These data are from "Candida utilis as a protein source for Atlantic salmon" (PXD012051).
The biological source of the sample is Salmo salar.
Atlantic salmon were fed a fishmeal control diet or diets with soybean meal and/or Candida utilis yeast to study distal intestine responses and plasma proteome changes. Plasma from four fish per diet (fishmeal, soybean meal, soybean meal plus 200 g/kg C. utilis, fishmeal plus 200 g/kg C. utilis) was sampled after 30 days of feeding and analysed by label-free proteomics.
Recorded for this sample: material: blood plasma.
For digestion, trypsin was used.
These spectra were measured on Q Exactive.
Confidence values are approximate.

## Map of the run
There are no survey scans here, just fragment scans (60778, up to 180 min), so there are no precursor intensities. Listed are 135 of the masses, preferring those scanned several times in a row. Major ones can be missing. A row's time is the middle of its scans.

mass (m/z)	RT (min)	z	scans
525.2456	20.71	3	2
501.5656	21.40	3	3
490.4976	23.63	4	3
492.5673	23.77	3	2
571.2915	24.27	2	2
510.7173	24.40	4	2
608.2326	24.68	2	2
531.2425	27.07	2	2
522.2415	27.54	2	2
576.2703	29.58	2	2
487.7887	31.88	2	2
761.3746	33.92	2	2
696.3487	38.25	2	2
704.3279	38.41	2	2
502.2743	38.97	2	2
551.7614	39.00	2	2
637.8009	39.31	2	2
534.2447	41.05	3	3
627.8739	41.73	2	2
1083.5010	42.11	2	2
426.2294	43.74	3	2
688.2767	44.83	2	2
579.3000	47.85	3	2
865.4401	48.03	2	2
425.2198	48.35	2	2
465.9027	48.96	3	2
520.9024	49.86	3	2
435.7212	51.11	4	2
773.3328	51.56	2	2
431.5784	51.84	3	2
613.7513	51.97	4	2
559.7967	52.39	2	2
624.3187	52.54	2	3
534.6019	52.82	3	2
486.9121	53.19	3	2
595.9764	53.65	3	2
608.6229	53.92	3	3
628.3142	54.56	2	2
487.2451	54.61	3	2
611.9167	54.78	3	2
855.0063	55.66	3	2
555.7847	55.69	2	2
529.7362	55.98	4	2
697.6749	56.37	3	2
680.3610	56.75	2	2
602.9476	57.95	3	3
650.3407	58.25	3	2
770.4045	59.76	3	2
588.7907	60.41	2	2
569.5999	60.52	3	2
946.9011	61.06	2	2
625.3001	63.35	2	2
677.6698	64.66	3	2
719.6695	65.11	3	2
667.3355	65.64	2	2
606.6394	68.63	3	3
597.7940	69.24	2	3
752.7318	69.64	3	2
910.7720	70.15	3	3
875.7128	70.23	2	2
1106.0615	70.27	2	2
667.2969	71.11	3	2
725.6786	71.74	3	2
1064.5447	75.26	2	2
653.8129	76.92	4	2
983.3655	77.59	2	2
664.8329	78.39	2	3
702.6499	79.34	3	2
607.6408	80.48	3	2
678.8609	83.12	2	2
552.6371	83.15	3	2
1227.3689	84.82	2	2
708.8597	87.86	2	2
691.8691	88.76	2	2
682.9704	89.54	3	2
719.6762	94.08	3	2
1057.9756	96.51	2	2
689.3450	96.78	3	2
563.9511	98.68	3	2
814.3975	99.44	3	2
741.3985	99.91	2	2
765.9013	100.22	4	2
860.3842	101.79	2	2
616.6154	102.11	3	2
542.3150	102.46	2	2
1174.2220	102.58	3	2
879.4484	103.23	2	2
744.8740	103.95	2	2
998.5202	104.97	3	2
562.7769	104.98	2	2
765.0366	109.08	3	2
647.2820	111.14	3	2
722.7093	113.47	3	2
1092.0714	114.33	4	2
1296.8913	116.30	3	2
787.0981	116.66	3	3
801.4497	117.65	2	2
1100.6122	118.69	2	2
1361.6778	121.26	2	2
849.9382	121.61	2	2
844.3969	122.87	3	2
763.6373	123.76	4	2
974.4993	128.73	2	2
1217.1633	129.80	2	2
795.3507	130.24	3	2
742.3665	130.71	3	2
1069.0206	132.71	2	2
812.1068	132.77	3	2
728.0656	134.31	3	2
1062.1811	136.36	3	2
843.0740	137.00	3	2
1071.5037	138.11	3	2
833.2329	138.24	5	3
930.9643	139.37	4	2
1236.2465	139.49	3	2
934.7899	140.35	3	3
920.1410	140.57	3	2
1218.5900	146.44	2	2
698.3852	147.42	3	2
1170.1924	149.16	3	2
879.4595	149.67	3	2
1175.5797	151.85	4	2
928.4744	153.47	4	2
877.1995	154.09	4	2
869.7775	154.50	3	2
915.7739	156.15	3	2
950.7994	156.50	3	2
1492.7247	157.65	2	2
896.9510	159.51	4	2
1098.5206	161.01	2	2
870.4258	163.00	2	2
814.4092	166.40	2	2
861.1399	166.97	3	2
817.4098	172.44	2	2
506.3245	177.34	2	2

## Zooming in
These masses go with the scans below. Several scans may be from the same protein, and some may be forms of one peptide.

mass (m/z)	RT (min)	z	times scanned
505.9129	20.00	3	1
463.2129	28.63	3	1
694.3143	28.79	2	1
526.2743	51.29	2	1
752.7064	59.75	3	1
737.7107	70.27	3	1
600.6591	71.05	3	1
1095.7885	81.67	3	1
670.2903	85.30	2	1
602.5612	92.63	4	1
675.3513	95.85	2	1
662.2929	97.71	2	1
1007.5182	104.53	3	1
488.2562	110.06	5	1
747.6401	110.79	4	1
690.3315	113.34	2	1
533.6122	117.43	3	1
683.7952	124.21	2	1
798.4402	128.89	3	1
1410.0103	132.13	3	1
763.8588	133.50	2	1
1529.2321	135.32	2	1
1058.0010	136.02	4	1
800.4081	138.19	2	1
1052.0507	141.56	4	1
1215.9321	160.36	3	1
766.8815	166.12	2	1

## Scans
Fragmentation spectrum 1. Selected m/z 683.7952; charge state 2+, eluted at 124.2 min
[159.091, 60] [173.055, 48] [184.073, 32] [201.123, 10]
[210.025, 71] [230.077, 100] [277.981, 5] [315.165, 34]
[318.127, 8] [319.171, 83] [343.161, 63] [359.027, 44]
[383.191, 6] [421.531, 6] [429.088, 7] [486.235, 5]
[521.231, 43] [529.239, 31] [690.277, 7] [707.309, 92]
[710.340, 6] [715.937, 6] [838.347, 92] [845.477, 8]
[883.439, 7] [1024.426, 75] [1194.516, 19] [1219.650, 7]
Annotation: 230.077 is b2, 838.347 is y7, 707.309 is y6, 319.171 is y3, 1024.426 is y8, 343.161 is b3, 159.091 is imm(W), 173.055 is b1, 521.231 is y5, 315.165 is a3, 529.239 is b4, 318.127 is internal-WM, 690.277 is y6-NH3
Sequence: (carb)-EGLWMWSDGSR
How sure: 90%
From: Ladderlectin (LOC106590962, A0ABM3EDF1)

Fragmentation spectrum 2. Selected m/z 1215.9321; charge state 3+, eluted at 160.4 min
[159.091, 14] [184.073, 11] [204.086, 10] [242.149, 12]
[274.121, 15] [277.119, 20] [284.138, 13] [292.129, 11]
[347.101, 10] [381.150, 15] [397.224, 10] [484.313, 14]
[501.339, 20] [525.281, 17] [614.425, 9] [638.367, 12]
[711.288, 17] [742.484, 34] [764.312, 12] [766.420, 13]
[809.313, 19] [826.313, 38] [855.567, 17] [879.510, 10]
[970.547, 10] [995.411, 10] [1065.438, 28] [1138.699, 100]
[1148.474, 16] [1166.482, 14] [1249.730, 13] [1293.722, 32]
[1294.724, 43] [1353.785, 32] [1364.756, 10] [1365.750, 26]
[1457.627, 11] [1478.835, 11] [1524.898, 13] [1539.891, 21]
Annotation: 1138.699 is y10, 826.313 is b7, 742.484 is y7, 1353.785 is y12, 1065.438 is b10, 1539.891 is y13, 277.119 is internal-FE, 501.339 is y4, 809.313 is b14++, 525.281 is internal-QPWL, 855.567 is y8, 711.288 is b6, 1148.474 is b11-H2O, 274.121 is internal-C(cam)I, 381.150 is internal-HQD, 1166.482 is b11, 484.313 is y4-NH3, 159.091 is imm(W), 1249.730 is y11-NH3, 284.138 is internal-PW, 242.149 is internal-IQ, 638.367 is internal-PWLGAI, 1457.627 is b13, 292.129 is internal-YQ, 995.411 is b17-NH3++, 347.101 is b3, 397.224 is internal-PWL, 614.425 is y5
Sequence: DC(cam)AVHQDPAATYQC(cam)IFEVWSQPWLGAIQLIK via the M+1 peak
How sure: 90%
From: Cystatin (CYT, B5X6A6)

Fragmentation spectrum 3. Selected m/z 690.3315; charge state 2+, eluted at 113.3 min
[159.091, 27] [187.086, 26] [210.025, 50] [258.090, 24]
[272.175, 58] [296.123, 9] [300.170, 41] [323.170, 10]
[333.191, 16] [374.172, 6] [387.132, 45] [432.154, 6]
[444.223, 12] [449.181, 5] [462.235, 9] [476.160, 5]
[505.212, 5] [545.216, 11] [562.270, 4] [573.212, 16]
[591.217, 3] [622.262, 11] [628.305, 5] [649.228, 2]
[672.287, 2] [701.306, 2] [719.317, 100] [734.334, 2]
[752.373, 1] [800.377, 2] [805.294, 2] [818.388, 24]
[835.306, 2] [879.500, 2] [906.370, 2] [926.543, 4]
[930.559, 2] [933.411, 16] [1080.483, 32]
Annotation: 719.317 is y5, 272.175 is a2, 387.132 is internal-PC(cam)E, 300.170 is b2, 1080.483 is y8, 159.091 is imm(W), 818.388 is y6, 258.090 is internal-PC(cam), 933.411 is y7, 573.212 is internal-PC(cam)EW, 333.191 is y2, 444.223 is y3-H2O, 622.262 is y4, 462.235 is y3, 449.181 is internal-WFD, 476.160 is internal-C(cam)EW, 562.270 is b4, 701.306 is y5-H2O, 800.377 is y6-H2O
Sequence: LWFDVPC(cam)EWK
How sure: 90%
From: Ladderlectin (LOC106590962, A0ABM3EDF1)

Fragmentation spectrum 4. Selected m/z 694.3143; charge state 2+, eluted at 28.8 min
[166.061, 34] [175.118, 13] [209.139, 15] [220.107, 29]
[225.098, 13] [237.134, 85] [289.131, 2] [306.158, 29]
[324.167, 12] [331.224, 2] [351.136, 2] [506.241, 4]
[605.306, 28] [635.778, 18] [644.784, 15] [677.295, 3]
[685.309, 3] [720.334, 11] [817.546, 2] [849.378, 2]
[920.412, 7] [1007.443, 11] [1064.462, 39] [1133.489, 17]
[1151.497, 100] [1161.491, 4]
Annotation: 1151.497 is y11, 237.134 is b2, 1064.462 is y10, 306.158 is y2, 605.306 is y5, 635.778 is y12-H2O++, 1133.489 is y11-H2O, 209.139 is a2, 644.784 is y12++, 225.098 is internal-HS, 175.118 is y1, 324.167 is b3, 720.334 is y6, 1007.443 is y9, 920.412 is y8, 506.241 is y4, 685.309 is parent-H2O++, 849.378 is y7, 289.131 is y2-NH3
Sequence: VHSGSAEDVAEMR
How sure: 99%
From: Latexin (LXN, B5X2I6)

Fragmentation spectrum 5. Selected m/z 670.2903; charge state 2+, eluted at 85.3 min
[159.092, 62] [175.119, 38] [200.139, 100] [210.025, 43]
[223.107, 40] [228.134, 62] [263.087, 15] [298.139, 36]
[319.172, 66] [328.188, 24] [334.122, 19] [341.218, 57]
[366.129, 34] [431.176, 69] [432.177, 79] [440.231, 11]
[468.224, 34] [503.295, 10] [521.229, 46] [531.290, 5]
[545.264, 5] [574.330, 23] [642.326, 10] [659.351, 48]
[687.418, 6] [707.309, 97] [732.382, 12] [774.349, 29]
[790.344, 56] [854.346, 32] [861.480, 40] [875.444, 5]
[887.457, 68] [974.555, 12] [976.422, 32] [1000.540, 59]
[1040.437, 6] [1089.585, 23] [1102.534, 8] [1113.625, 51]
Relative to scan 1, the neutral mass is about 27.01 Da lighter. The peaks in common include that scan's y3, y5 and y6.
Annotation: 707.309 is y6, 319.172 is y3, 159.092 is imm(W), 790.344 is y7-CH4SO, 521.229 is y5, 175.119 is y1, 468.224 is b4-H2O, 854.346 is y7, 976.422 is y8-CH4SO
Sequence: EGLWM(ox)WSDGSR
How sure: 99%
From: Ladderlectin (LOC106590962, A0ABM3EDF1)

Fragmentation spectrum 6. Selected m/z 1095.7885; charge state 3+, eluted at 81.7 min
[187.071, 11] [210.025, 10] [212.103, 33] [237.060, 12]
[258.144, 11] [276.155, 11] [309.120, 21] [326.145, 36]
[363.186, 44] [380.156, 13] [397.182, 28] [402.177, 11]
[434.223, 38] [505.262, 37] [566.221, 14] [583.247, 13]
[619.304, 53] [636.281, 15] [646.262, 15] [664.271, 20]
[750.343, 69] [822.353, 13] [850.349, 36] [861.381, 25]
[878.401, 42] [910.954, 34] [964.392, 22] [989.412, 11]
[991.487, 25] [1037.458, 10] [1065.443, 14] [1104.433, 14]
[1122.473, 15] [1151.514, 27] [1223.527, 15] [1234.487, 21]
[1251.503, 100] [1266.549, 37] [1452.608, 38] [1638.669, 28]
Annotation: 1251.503 is b10, 750.343 is y7, 619.304 is y6, 363.186 is y3, 878.401 is y8, 1452.608 is y13, 434.223 is y4, 1266.549 is y11, 505.262 is y5, 326.145 is internal-PNN, 850.349 is b6, 212.103 is internal-PN, 397.182 is internal-PNNA, 1638.669 is y15, 1151.514 is y10, 861.381 is y8-NH3, 991.487 is y9, 964.392 is b7, 1234.487 is b10-NH3, 664.271 is b5, 646.262 is b5-H2O, 1065.443 is b8, 822.353 is a6, 583.247 is internal-PNNAGE, 276.155 is y2, 402.177 is internal-YTH, 258.144 is y2-H2O, 187.071 is internal-GE
Sequence: FDYTHWNTGEPNNAGEGEDC(cam)LQMNAASEK
How sure: 99%
From: Ladderlectin (LOC106590962, A0ABM3EDF1)

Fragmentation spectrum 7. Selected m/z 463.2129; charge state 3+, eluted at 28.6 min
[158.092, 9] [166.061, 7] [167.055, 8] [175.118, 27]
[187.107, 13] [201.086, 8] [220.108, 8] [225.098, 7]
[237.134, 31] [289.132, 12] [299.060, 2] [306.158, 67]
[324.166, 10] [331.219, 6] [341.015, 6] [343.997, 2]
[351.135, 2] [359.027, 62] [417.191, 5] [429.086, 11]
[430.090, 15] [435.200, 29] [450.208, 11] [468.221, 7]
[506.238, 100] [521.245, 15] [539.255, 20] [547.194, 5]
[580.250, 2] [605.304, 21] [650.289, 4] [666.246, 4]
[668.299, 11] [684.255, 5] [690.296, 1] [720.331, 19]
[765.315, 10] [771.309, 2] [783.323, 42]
Same neutral mass as scan 4, at another charge and at about the same time. The peaks in common include scan 4's b2, b3, y1, y2, y4, y5 and y6.
Annotation: 506.238 is y4, 306.158 is y2, 783.323 is b8, 237.134 is b2, 435.200 is y3, 175.118 is y1, 605.304 is y5, 539.255 is b6, 720.331 is y6, 521.245 is b6-H2O, 289.132 is y2-NH3, 450.208 is b5-H2O, 668.299 is b7, 765.315 is b8-H2O, 324.166 is b3, 158.092 is y1-NH3, 201.086 is internal-AE, 468.221 is b5, 225.098 is internal-HS, 417.191 is y3-H2O, 650.289 is b7-H2O
Sequence: VHSGSAEDVAEMR
How sure: 99%
From: Latexin (LXN, B5X2I6)

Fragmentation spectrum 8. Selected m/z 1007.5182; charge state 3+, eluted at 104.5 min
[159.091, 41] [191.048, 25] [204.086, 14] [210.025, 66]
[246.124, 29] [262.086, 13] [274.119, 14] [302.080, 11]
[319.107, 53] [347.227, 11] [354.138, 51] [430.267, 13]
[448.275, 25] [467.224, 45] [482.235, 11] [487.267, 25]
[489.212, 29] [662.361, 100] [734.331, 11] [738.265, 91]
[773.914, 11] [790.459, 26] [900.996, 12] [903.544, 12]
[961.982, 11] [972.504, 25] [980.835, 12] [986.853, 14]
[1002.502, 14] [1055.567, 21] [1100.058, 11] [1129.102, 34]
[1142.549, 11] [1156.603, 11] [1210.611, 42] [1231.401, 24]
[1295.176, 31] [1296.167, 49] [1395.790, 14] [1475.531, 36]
Annotation: 319.107 is b3, 1295.176 is y23++, 489.212 is b5, 191.048 is b1, 448.275 is y4, 262.086 is b2, 430.267 is y4-H2O, 347.227 is y3, 773.914 is y14++
Sequence: (carb)-M(ox)AGLGLYGHYVRPHVGTYLDEAITSIK
How sure: 40%
Alternatives: something else [60%]
From: Apolipoprotein A-II (apoa2, A0A1S3N7Q2), if the peptide is right

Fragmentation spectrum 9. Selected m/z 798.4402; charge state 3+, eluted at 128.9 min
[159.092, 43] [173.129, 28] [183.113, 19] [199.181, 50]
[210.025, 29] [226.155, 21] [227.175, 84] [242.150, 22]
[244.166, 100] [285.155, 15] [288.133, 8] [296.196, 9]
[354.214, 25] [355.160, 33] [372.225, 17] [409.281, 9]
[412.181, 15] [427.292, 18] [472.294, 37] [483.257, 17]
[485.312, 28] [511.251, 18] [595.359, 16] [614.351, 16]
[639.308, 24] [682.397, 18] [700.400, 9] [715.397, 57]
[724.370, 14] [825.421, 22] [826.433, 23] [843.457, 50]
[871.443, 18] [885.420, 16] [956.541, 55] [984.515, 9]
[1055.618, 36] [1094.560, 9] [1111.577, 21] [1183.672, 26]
Annotation: 244.166 is y2, 227.175 is b2, 715.397 is y6, 956.541 is y8, 199.181 is a2, 843.457 is y7, 159.092 is imm(W), 1055.618 is y9, 355.160 is internal-PEQ, 485.312 is y4, 1183.672 is y10, 354.214 is y3-H2O, 639.308 is internal-PEQGVQ, 826.433 is y7-NH3, 242.150 is internal-LQ, 226.155 is y2-H2O, 1111.577 is b10, 511.251 is internal-PEQGV, 427.292 is b4, 682.397 is b6-H2O, 372.225 is y3, 614.351 is y5, 595.359 is b5-H2O, 412.181 is internal-PEQG, 285.155 is internal-QGV, 700.400 is b6, 409.281 is b4-H2O, 1094.560 is b10-NH3, 288.133 is internal-TW
Sequence: LLVTWSPEQGVQVLQTELQPK
How sure: 99%
From: Latexin (LXN, B5X2I6)

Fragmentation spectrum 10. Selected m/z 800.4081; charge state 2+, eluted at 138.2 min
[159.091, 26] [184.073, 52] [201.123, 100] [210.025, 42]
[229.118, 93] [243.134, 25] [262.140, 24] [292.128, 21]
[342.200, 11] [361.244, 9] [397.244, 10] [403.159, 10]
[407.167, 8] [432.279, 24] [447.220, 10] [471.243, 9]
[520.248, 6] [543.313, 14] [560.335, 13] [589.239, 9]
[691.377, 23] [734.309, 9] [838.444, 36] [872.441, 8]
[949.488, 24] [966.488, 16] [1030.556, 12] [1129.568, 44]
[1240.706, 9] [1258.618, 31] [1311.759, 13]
Annotation: 201.123 is a2, 229.118 is b2, 1129.568 is y9, 838.444 is y7, 1258.618 is y10, 243.134 is internal-LE, 432.279 is y4, 691.377 is y6, 292.128 is internal-YQ, 543.313 is y5-NH3, 560.335 is y5, 342.200 is b3, 471.243 is b4, 361.244 is y3
Sequence: N(deam)LLEYQFMQALTK
How sure: 98%
From: Ladderlectin (LOC106590962, A0ABM3EDF1)

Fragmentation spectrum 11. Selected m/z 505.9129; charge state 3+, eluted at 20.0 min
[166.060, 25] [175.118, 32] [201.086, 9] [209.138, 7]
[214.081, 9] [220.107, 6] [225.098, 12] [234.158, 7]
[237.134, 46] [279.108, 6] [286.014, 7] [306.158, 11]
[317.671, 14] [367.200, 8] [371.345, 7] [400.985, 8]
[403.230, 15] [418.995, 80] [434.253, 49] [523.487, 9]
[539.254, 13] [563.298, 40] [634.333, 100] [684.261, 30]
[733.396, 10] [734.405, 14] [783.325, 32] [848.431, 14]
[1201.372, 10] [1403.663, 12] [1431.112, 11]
Compared with scan 7, this peptide measures about 128.10 Da heavier. Recurring here: that scan's b2, b6 and b8. Shifted by that mass: that scan's y2 to 434.253 (y3 here), y3 to 563.298 (y4 here), y4 to 634.333 (y5 here), y5 to 733.396 (y6 here), y6 to 848.431 (y7 here).
Annotation: 634.333 is y5, 434.253 is y3, 237.134 is b2, 563.298 is y4, 783.325 is b8, 317.671 is y5++, 848.431 is y7, 539.254 is b6, 225.098 is internal-HS, 306.158 is b3-H2O, 733.396 is y6, 201.086 is internal-AE, 367.200 is y6++, 209.138 is a2
Sequence: VHSGSAEDVAEMRK
How sure: 99%
From: Latexin (LXN, B5X2I6)

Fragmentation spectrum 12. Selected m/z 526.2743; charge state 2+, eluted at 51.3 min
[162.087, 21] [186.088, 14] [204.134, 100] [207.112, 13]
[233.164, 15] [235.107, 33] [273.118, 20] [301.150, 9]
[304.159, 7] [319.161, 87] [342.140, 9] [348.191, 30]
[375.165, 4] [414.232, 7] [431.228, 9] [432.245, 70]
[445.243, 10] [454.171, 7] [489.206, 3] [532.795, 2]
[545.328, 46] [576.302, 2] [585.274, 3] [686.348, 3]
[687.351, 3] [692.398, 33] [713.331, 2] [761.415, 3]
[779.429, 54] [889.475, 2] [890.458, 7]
Annotation: no ion series assigned
Sequence: no peptide assigned

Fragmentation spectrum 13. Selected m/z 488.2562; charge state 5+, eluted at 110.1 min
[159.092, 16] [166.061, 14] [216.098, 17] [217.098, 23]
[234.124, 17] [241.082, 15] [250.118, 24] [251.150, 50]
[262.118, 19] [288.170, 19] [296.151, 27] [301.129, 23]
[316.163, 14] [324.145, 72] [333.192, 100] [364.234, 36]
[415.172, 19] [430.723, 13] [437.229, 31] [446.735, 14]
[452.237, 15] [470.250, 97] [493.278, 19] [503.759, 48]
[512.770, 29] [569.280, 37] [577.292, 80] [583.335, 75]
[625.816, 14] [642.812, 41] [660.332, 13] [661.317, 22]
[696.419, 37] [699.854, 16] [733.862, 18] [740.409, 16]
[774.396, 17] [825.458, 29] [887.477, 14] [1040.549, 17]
Annotation: 333.192 is y2, 470.250 is y3, 577.292 is b9++, 583.335 is y4, 324.145 is internal-HW, 251.150 is internal-LH, 642.812 is b10++, 696.419 is y5, 364.234 is internal-LLH, 437.229 is internal-IHW, 825.458 is y6, 512.770 is b8++, 296.151 is internal-HW-CO, 301.129 is internal-YH, 415.172 is internal-NYH, 262.118 is b2, 493.278 is internal-LLHE, 733.862 is b12-H2O++, 234.124 is a2, 216.098 is internal-SQ, 774.396 is b6, 1040.549 is y8, 159.092 is imm(W), 452.237 is y3-H2O, 887.477 is b7, 316.163 is y2-NH3
Sequence: FNYHVLLHEMISQEIIHWK
How sure: 99%
From: Latexin (LXN, B5X2I6)

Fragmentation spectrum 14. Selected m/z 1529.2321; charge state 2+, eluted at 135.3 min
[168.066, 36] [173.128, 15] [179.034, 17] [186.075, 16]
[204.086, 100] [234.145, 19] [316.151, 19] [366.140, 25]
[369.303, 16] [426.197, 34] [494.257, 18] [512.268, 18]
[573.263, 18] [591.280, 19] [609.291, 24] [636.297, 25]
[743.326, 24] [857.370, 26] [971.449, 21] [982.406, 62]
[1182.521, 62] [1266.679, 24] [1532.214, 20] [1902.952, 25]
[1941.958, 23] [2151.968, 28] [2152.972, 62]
Annotation: 982.406 is y7, 1182.521 is y9, 2152.972 is y17 M+1, 426.197 is b5-H2O, 2151.968 is y17, 636.297 is y5, 234.145 is y2, 316.151 is internal-SLD, 591.280 is b6, 573.263 is b6-H2O
Sequence: GASLDFISLPDSKNEWISIC(cam)WTWDSK via the M+2 peak
How sure: 55%
Alternatives: GASLDFISLPDSKN(deam)EWISIC(cam)WTWDSK via the M+1 peak [5%]; something else [40%]
From: Pentraxin family member (LOC100136583, P79905), if the peptide is right

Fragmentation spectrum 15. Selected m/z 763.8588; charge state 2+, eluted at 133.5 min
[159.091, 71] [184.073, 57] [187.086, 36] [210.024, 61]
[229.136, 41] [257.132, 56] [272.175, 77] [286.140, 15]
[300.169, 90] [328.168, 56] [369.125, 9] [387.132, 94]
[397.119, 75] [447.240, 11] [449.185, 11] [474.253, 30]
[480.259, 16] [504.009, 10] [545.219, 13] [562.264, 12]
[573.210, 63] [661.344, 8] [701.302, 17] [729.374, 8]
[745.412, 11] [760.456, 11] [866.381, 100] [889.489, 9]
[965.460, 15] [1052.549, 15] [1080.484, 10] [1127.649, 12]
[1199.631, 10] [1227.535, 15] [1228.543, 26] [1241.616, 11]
Compared with scan 3, this peptide measures about 147.05 Da heavier. Recurring here: that scan's b2 and b4. Moved by the same mass: that scan's y5 to 866.381 (y6 here), y6 to 965.460 (y7 here), y7 to 1080.484 (y8 here), y8 to 1227.535 (y9 here).
Annotation: 866.381 is y6, 387.132 is internal-PC(cam)E, 300.169 is b2, 272.175 is a2, 159.091 is imm(W), 573.210 is internal-PC(cam)EW, 701.302 is internal-PC(cam)EWK, 480.259 is y3, 965.460 is y7, 1227.535 is y9, 562.264 is b4, 447.240 is b3, 1080.484 is y8, 661.344 is b5
Sequence: LWFDVPC(cam)EWKF
How sure: 99%
From: Ladderlectin (LOC106590962, A0ABM3EDF1)

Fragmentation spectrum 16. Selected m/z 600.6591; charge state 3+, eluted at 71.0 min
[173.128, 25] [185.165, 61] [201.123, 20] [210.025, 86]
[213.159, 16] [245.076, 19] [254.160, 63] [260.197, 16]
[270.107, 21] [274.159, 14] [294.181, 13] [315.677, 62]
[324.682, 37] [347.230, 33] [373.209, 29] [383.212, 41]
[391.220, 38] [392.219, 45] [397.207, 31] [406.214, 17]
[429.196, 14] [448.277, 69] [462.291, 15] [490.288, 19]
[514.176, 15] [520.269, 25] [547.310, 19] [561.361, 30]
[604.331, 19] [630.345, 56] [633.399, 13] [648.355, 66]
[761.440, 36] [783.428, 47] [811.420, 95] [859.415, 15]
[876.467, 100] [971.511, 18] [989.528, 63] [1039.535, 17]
Annotation: 876.467 is y8, 811.420 is b7, 448.277 is y4, 648.355 is b6, 254.160 is b2, 315.677 is b6-H2O++, 630.345 is b6-H2O, 783.428 is a7, 391.220 is b3, 324.682 is b6++, 761.440 is y7, 347.230 is y3, 397.207 is b7-H2O++, 561.361 is y5, 373.209 is b3-H2O, 520.269 is b9++, 173.128 is internal-SI-CO, 201.123 is internal-SI, 245.076 is internal-DE, 547.310 is b5, 490.288 is b4, 1039.535 is b9, 406.214 is b7++, 260.197 is y2, 462.291 is a4, 429.196 is internal-LDEA, 274.159 is b5++
Sequence: RPHVGTYLDEAITSIK
How sure: 99%
From: Apolipoprotein A-II (apoa2, A0A1S3N7Q2)

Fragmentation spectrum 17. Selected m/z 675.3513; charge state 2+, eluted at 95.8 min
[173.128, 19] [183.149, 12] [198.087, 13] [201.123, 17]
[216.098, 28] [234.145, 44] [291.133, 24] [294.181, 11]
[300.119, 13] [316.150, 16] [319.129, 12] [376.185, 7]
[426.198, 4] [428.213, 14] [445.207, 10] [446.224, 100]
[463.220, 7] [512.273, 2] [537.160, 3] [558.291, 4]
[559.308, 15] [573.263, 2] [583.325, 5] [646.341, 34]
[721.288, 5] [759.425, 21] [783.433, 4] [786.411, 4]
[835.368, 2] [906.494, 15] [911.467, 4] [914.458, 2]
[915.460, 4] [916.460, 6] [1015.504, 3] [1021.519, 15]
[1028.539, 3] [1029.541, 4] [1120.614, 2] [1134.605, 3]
Annotation: 446.224 is y4, 234.145 is y2, 646.341 is y6, 216.098 is b3, 759.425 is y7, 173.128 is internal-SL-CO, 201.123 is internal-SL, 316.150 is internal-SLD, 906.494 is y8, 559.308 is y5, 1021.519 is y9, 428.213 is y4-H2O, 198.087 is b3-H2O, 300.119 is internal-PDS, 376.185 is internal-LDF, 463.220 is internal-SLDF, 426.198 is b5-H2O, 1134.605 is y10, 573.263 is b6-H2O
Sequence: GASLDFISLPDSK
How sure: 99%
From: Pentraxin family member (LOC100136583, P79905)

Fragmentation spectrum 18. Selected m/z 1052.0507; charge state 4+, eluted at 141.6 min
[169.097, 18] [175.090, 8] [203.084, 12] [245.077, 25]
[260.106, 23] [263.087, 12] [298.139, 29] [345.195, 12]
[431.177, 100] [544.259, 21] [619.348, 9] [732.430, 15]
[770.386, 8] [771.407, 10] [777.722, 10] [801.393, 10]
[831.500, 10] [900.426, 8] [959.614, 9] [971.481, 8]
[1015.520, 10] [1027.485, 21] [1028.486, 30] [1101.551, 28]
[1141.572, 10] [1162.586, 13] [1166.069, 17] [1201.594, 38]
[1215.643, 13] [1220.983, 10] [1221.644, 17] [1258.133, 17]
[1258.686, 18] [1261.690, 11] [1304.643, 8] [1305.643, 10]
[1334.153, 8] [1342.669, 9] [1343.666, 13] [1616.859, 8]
Annotation: no ion series assigned
Sequence: unknown

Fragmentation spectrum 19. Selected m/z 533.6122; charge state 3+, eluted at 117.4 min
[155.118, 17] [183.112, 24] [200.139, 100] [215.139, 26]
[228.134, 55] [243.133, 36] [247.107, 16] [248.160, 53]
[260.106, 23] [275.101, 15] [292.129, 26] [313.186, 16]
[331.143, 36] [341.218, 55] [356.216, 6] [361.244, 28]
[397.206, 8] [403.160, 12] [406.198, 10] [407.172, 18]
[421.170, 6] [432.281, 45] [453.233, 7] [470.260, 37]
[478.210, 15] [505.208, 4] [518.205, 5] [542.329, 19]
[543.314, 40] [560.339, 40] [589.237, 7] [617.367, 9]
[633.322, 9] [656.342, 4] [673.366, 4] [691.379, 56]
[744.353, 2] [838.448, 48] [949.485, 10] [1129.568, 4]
Relative to scan 10, this peptide measures about 0.99 Da lighter. The peaks in common include scan 10's y3, y4, y5, y6, y7 and y9. Moved by the same mass: that scan's b2 to 228.134, b3 to 341.218, b4 to 470.260.
Annotation: 200.139 is a2, 691.379 is y6, 341.218 is b3, 228.134 is b2, 248.160 is y2, 838.448 is y7, 432.281 is y4, 543.314 is y5-NH3, 560.339 is y5, 470.260 is b4, 243.133 is internal-LE, 331.143 is internal-MQA, 361.244 is y3, 215.139 is internal-LT, 292.129 is internal-YQ, 260.106 is internal-MQ, 542.329 is y5-H2O, 407.172 is internal-QFM, 313.186 is internal-QAL, 478.210 is internal-FMQA, 403.160 is internal-EYQ-H2O, 406.198 is internal-LEY, 949.485 is y8-NH3, 633.322 is b5, 453.233 is b4-NH3, 421.170 is internal-EYQ, 356.216 is internal-LLE, 673.366 is y6-H2O, 1129.568 is y9, 744.353 is b6-NH3
Sequence: NLLEYQFMQALTK
How sure: 99%
From: Ladderlectin (LOC106590962, A0ABM3EDF1)

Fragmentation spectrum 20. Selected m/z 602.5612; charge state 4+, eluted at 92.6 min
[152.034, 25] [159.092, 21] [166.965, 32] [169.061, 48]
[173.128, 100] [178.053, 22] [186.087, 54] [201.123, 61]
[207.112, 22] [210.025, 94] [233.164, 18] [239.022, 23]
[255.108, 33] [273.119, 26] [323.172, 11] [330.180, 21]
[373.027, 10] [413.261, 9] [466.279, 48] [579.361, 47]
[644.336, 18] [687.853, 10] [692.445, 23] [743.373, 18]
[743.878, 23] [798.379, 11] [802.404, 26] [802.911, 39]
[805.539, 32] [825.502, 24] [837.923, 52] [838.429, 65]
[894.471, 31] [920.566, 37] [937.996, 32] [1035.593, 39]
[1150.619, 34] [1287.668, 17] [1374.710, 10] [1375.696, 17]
Annotation: 173.128 is internal-SL-CO, 838.429 is y14++ M+1, 201.123 is internal-SL, 186.087 is b2, 837.923 is y14++, 466.279 is y3, 169.061 is b2-NH3, 579.361 is y4, 802.911 is y13++ M+1, 1035.593 is y8, 920.566 is y7, 1150.619 is y9, 255.108 is b3-H2O, 805.539 is y6, 937.996 is y16++, 894.471 is y15++, 273.119 is b3, 802.404 is y13++, 692.445 is y5, 743.878 is y12-NH3++ M+1, 644.336 is y10++, 743.373 is y12-NH3++, 1287.668 is y10, 687.853 is y11++, 1374.710 is y11
Sequence: GQSLFSLATQSHDN(deam)DLLLYKR
How sure: 98%
From: Pentraxin family member (LOC100136583, P79905)

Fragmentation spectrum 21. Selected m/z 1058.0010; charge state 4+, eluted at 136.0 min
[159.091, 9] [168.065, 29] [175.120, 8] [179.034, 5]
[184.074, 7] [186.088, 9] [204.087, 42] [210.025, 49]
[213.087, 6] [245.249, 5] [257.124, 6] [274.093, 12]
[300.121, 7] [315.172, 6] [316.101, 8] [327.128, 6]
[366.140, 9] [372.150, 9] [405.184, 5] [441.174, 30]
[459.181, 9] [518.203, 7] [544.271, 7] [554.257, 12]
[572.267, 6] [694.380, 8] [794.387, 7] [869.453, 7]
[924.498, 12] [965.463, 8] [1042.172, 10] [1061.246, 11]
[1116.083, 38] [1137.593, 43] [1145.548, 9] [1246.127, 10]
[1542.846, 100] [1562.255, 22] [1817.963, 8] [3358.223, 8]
Annotation: 1137.593 is y11, 1116.083 is y20++, 1562.255 is y28++, 924.498 is y8, 1246.127 is y22++, 159.091 is imm(W), 1817.963 is y16, 175.120 is y1, 694.380 is y13++, 518.203 is b5, 300.121 is internal-PDS
Sequence: ASNNMVSGN(deam)DIPDSYGLMEPGMKPFWHLGGVASSFIMLR via the M+2 peak
How sure: 40%
Alternatives: ASNNMVSGNDIPDSYGLMEPGMKPFWHLGGVASSFIMLR via the M+3 peak [10%]; something else [50%]
From: Latexin (LXN, B5X2I6), if the peptide is right

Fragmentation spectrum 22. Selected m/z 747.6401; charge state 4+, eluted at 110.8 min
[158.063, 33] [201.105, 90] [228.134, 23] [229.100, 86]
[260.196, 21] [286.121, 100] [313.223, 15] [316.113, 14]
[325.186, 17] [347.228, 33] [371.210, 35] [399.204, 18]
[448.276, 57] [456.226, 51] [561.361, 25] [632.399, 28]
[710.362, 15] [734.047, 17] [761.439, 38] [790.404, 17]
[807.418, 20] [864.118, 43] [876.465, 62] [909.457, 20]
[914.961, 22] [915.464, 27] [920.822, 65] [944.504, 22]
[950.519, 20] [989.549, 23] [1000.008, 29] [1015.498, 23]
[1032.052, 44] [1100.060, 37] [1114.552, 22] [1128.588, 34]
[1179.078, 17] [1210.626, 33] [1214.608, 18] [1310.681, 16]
Compared with scan 16, this peptide measures about 1187.58 Da heavier. Shared peaks include that scan's y2, y3, y4, y5, y7 and y8. Moved by the same mass, divided by the ion's charge: that scan's b7++ to 1000.008 (b18++ here).
Annotation: 286.121 is b3, 201.105 is a2, 229.100 is b2, 876.465 is y8, 448.276 is y4, 456.226 is b5, 761.439 is y7, 371.210 is a4, 1128.588 is y20++, 347.228 is y3, 158.063 is b1, 1000.008 is b18++, 632.399 is y6, 561.361 is y5, 989.549 is y9, 228.134 is internal-GLG, 260.196 is y2, 909.457 is b17-H2O++, 399.204 is b4, 1310.681 is y12, 316.113 is internal-DEA
Sequence: (+26)-MAGLGLYGHYVRPHVGTYLDEAITSIK
How sure: 90%
From: Apolipoprotein A-II (apoa2, A0A1S3N7Q2)

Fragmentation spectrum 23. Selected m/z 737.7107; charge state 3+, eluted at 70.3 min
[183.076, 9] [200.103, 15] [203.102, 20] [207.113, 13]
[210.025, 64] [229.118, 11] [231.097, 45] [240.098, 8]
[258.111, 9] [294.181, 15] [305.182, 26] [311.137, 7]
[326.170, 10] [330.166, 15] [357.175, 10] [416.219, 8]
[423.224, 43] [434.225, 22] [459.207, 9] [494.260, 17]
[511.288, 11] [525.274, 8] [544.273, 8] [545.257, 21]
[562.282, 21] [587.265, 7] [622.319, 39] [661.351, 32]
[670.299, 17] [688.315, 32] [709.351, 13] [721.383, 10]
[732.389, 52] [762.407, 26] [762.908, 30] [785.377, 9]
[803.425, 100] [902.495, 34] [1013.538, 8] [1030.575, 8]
Annotation: 803.425 is y8, 732.389 is y7, 231.097 is b2, 423.224 is internal-PPVE, 622.319 is internal-PPVEAQ, 902.495 is y9, 661.351 is y6, 688.315 is b6, 762.908 is y15++ M+1, 762.407 is y15++, 305.182 is y3, 434.225 is y4, 562.282 is y5, 545.257 is y5-NH3, 203.102 is a2, 494.260 is internal-PPVEA, 670.299 is b6-H2O, 200.103 is internal-AQ, 294.181 is internal-PPV, 330.166 is b3, 229.118 is internal-EV, 326.170 is internal-PVE, 357.175 is internal-VEQ, 459.207 is b4, 258.111 is internal-EQ, 544.273 is y5-H2O, 240.098 is internal-EQ-H2O, 587.265 is b5
Sequence: TEVEQTPPVEAQVAAVQEGTK
How sure: 99%
From: Ladderlectin (LOC106590962, A0ABM3EDF1)

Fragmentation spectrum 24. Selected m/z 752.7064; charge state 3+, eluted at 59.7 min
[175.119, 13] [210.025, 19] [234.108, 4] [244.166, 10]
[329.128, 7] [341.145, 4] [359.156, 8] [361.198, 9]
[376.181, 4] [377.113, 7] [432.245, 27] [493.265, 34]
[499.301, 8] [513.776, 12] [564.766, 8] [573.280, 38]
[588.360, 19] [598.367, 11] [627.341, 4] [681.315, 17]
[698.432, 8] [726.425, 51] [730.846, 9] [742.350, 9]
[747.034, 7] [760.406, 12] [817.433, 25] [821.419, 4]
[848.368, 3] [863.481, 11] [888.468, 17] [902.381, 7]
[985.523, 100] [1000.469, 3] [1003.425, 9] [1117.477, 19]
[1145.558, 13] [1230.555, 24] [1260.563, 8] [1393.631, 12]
Annotation: 726.425 is b7, 432.245 is b8++, 1230.555 is y10, 1117.477 is y9, 175.119 is y1, 1393.631 is y11, 513.776 is b9++, 863.481 is b8, 598.367 is b6, 742.350 is y6, 1003.425 is y8, 499.301 is b5, 698.432 is a7, 902.381 is y7, 747.034 is parent-NH3+++, 627.341 is b11++
Sequence: RAATVVQHYLNTC(cam)YGSPYR
How sure: 99%
From: Latexin (LXN, B5X2I6)

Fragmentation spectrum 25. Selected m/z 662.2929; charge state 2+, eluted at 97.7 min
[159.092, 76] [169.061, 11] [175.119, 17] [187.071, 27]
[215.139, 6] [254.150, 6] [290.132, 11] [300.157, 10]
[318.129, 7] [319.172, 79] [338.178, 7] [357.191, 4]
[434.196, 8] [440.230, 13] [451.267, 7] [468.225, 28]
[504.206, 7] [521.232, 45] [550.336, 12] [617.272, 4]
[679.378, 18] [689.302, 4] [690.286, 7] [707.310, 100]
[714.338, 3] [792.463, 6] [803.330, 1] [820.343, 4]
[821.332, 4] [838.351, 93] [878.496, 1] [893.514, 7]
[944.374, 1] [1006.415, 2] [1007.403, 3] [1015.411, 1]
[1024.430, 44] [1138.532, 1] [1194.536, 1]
Compared with scan 5, this peptide measures about 15.99 Da lighter. Recurring here: that scan's y1, y3, y5 and y6. Moved by the same mass: scan 5's y7 to 838.351.
Annotation: 707.310 is y6, 838.351 is y7, 319.172 is y3, 159.092 is imm(W), 521.232 is y5, 1024.430 is y8, 468.225 is b4-H2O, 187.071 is b2, 175.119 is y1, 290.132 is internal-WM-CO, 169.061 is b2-H2O, 300.157 is b3, 434.196 is y4, 690.286 is y6-NH3, 318.129 is internal-WM, 504.206 is y5-NH3, 689.302 is y6-H2O, 821.332 is y7-NH3, 357.191 is internal-GLW, 820.343 is y7-H2O, 617.272 is b5, 1007.403 is y8-NH3, 1006.415 is y8-H2O, 1194.536 is y10
Sequence: EGLWMWSDGSR
How sure: 99%
From: Ladderlectin (LOC106590962, A0ABM3EDF1)
Probable co-eluting peptide: MDKTSHEDAKESFMLTIEVLYR/4 at m/z 661.57, with 451.267 is y3, 550.336 is y4, 679.378 is y5, 792.463 is y6, 893.514 is y7, 944.374 is b8, 1015.411 is b9

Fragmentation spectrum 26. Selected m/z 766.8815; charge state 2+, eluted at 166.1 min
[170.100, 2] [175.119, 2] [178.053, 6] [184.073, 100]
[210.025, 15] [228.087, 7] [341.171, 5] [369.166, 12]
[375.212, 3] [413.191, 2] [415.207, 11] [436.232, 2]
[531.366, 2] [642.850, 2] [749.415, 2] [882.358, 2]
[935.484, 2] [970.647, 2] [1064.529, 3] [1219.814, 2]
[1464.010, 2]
Annotation: no ion series assigned
Sequence: unknown

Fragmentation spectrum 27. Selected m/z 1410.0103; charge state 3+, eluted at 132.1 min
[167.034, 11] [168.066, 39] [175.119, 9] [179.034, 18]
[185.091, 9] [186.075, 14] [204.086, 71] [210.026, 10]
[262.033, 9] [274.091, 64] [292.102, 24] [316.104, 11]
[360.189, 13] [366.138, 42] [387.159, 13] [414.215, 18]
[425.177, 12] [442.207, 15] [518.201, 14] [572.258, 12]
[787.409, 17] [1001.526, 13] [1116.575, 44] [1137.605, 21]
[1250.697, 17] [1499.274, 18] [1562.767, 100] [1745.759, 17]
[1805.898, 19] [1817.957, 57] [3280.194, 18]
Annotation: 1817.957 is y16, 1137.605 is y11, 1250.697 is y12, 787.409 is y14++, 518.201 is b5, 387.159 is b4, 175.119 is y1
Sequence: ASNNMVSGNDIPDSYGLMEPGMKPFWHLGGVASSFIMLR via the M+2 peak
How sure: 55%
Alternatives: something else [45%]
From: Latexin (LXN, B5X2I6), if the peptide is right

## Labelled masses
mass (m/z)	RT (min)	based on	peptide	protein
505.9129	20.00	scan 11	VHSGSAEDVAEMRK	LXN
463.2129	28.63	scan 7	VHSGSAEDVAEMR	LXN
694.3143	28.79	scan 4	VHSGSAEDVAEMR	LXN
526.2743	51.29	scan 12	unknown	-
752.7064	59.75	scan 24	RAATVVQHYLNTC(cam)YGSPYR	LXN
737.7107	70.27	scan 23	TEVEQTPPVEAQVAAVQEGTK	Ladderlectin (A0ABM3EDF1)
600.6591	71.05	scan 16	RPHVGTYLDEAITSIK	apoa2
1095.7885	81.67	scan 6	FDYTHWNTGEPNNAGEGEDC(cam)LQMNAASEK	Ladderlectin (A0ABM3EDF1)
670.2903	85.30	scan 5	EGLWM(ox)WSDGSR	Ladderlectin (A0ABM3EDF1)
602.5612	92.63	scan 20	GQSLFSLATQSHDN(deam)DLLLYKR	Pentraxin family member (P79905)
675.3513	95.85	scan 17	GASLDFISLPDSK	Pentraxin family member (P79905)
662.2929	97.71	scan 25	EGLWMWSDGSR	Ladderlectin (A0ABM3EDF1)
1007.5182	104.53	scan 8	(carb)-M(ox)AGLGLYGHYVRPHVGTYLDEAITSIK (only a guess)	apoa2, if the peptide is right
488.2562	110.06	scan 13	FNYHVLLHEMISQEIIHWK	LXN
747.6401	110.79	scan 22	(+26)-MAGLGLYGHYVRPHVGTYLDEAITSIK	apoa2
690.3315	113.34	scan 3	LWFDVPC(cam)EWK	Ladderlectin (A0ABM3EDF1)
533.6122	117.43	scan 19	NLLEYQFMQALTK	Ladderlectin (A0ABM3EDF1)
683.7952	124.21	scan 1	(carb)-EGLWMWSDGSR	Ladderlectin (A0ABM3EDF1)
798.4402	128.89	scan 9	LLVTWSPEQGVQVLQTELQPK	LXN
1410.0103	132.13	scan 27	ASNNMVSGNDIPDSYGLMEPGMKPFWHLGGVASSFIMLR via the M+2 peak (uncertain)	LXN, if the peptide is right
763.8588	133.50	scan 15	LWFDVPC(cam)EWKF	Ladderlectin (A0ABM3EDF1)
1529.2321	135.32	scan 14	GASLDFISLPDSKNEWISIC(cam)WTWDSK via the M+2 peak (uncertain)	Pentraxin family member (P79905), if the peptide is right
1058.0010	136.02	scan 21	ASNNMVSGN(deam)DIPDSYGLMEPGMKPFWHLGGVASSFIMLR via the M+2 peak (only a guess)	LXN, if the peptide is right
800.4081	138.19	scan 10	N(deam)LLEYQFMQALTK	Ladderlectin (A0ABM3EDF1)
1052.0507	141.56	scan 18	unknown	-
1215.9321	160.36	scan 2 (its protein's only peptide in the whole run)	DC(cam)AVHQDPAATYQC(cam)IFEVWSQPWLGAIQLIK via the M+1 peak	CYT (rests on one peptide)
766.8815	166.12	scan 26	unknown	-

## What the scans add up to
- Scans 1, 3, 5, 6, 10, 15, 19, 23 and 25: 6 peptides of Ladderlectin (LOC106590962, A0ABM3EDF1). These scans cover residues 33-53, 97-109 and 128-178 of its 186 residues.
- Scans 4, 7, 9, 11, 13 and 24: 5 peptides of Latexin (LXN, B5X2I6). These scans cover residues 71-89, 96-109 and 235-274 of its 286 residues. Scans 21 and 27 may belong here too.
- Scans 16 and 22: 2 peptides of Apolipoprotein A-II (apoa2, A0A1S3N7Q2). These scans cover residues 106-132 of its 143 residues. Scan 8 may belong here too.
- Scans 17 and 20: 2 peptides of Pentraxin family member (LOC100136583, P79905). These scans cover residues 70-90 and 101-113 of its 236 residues. Scan 14 may belong here too.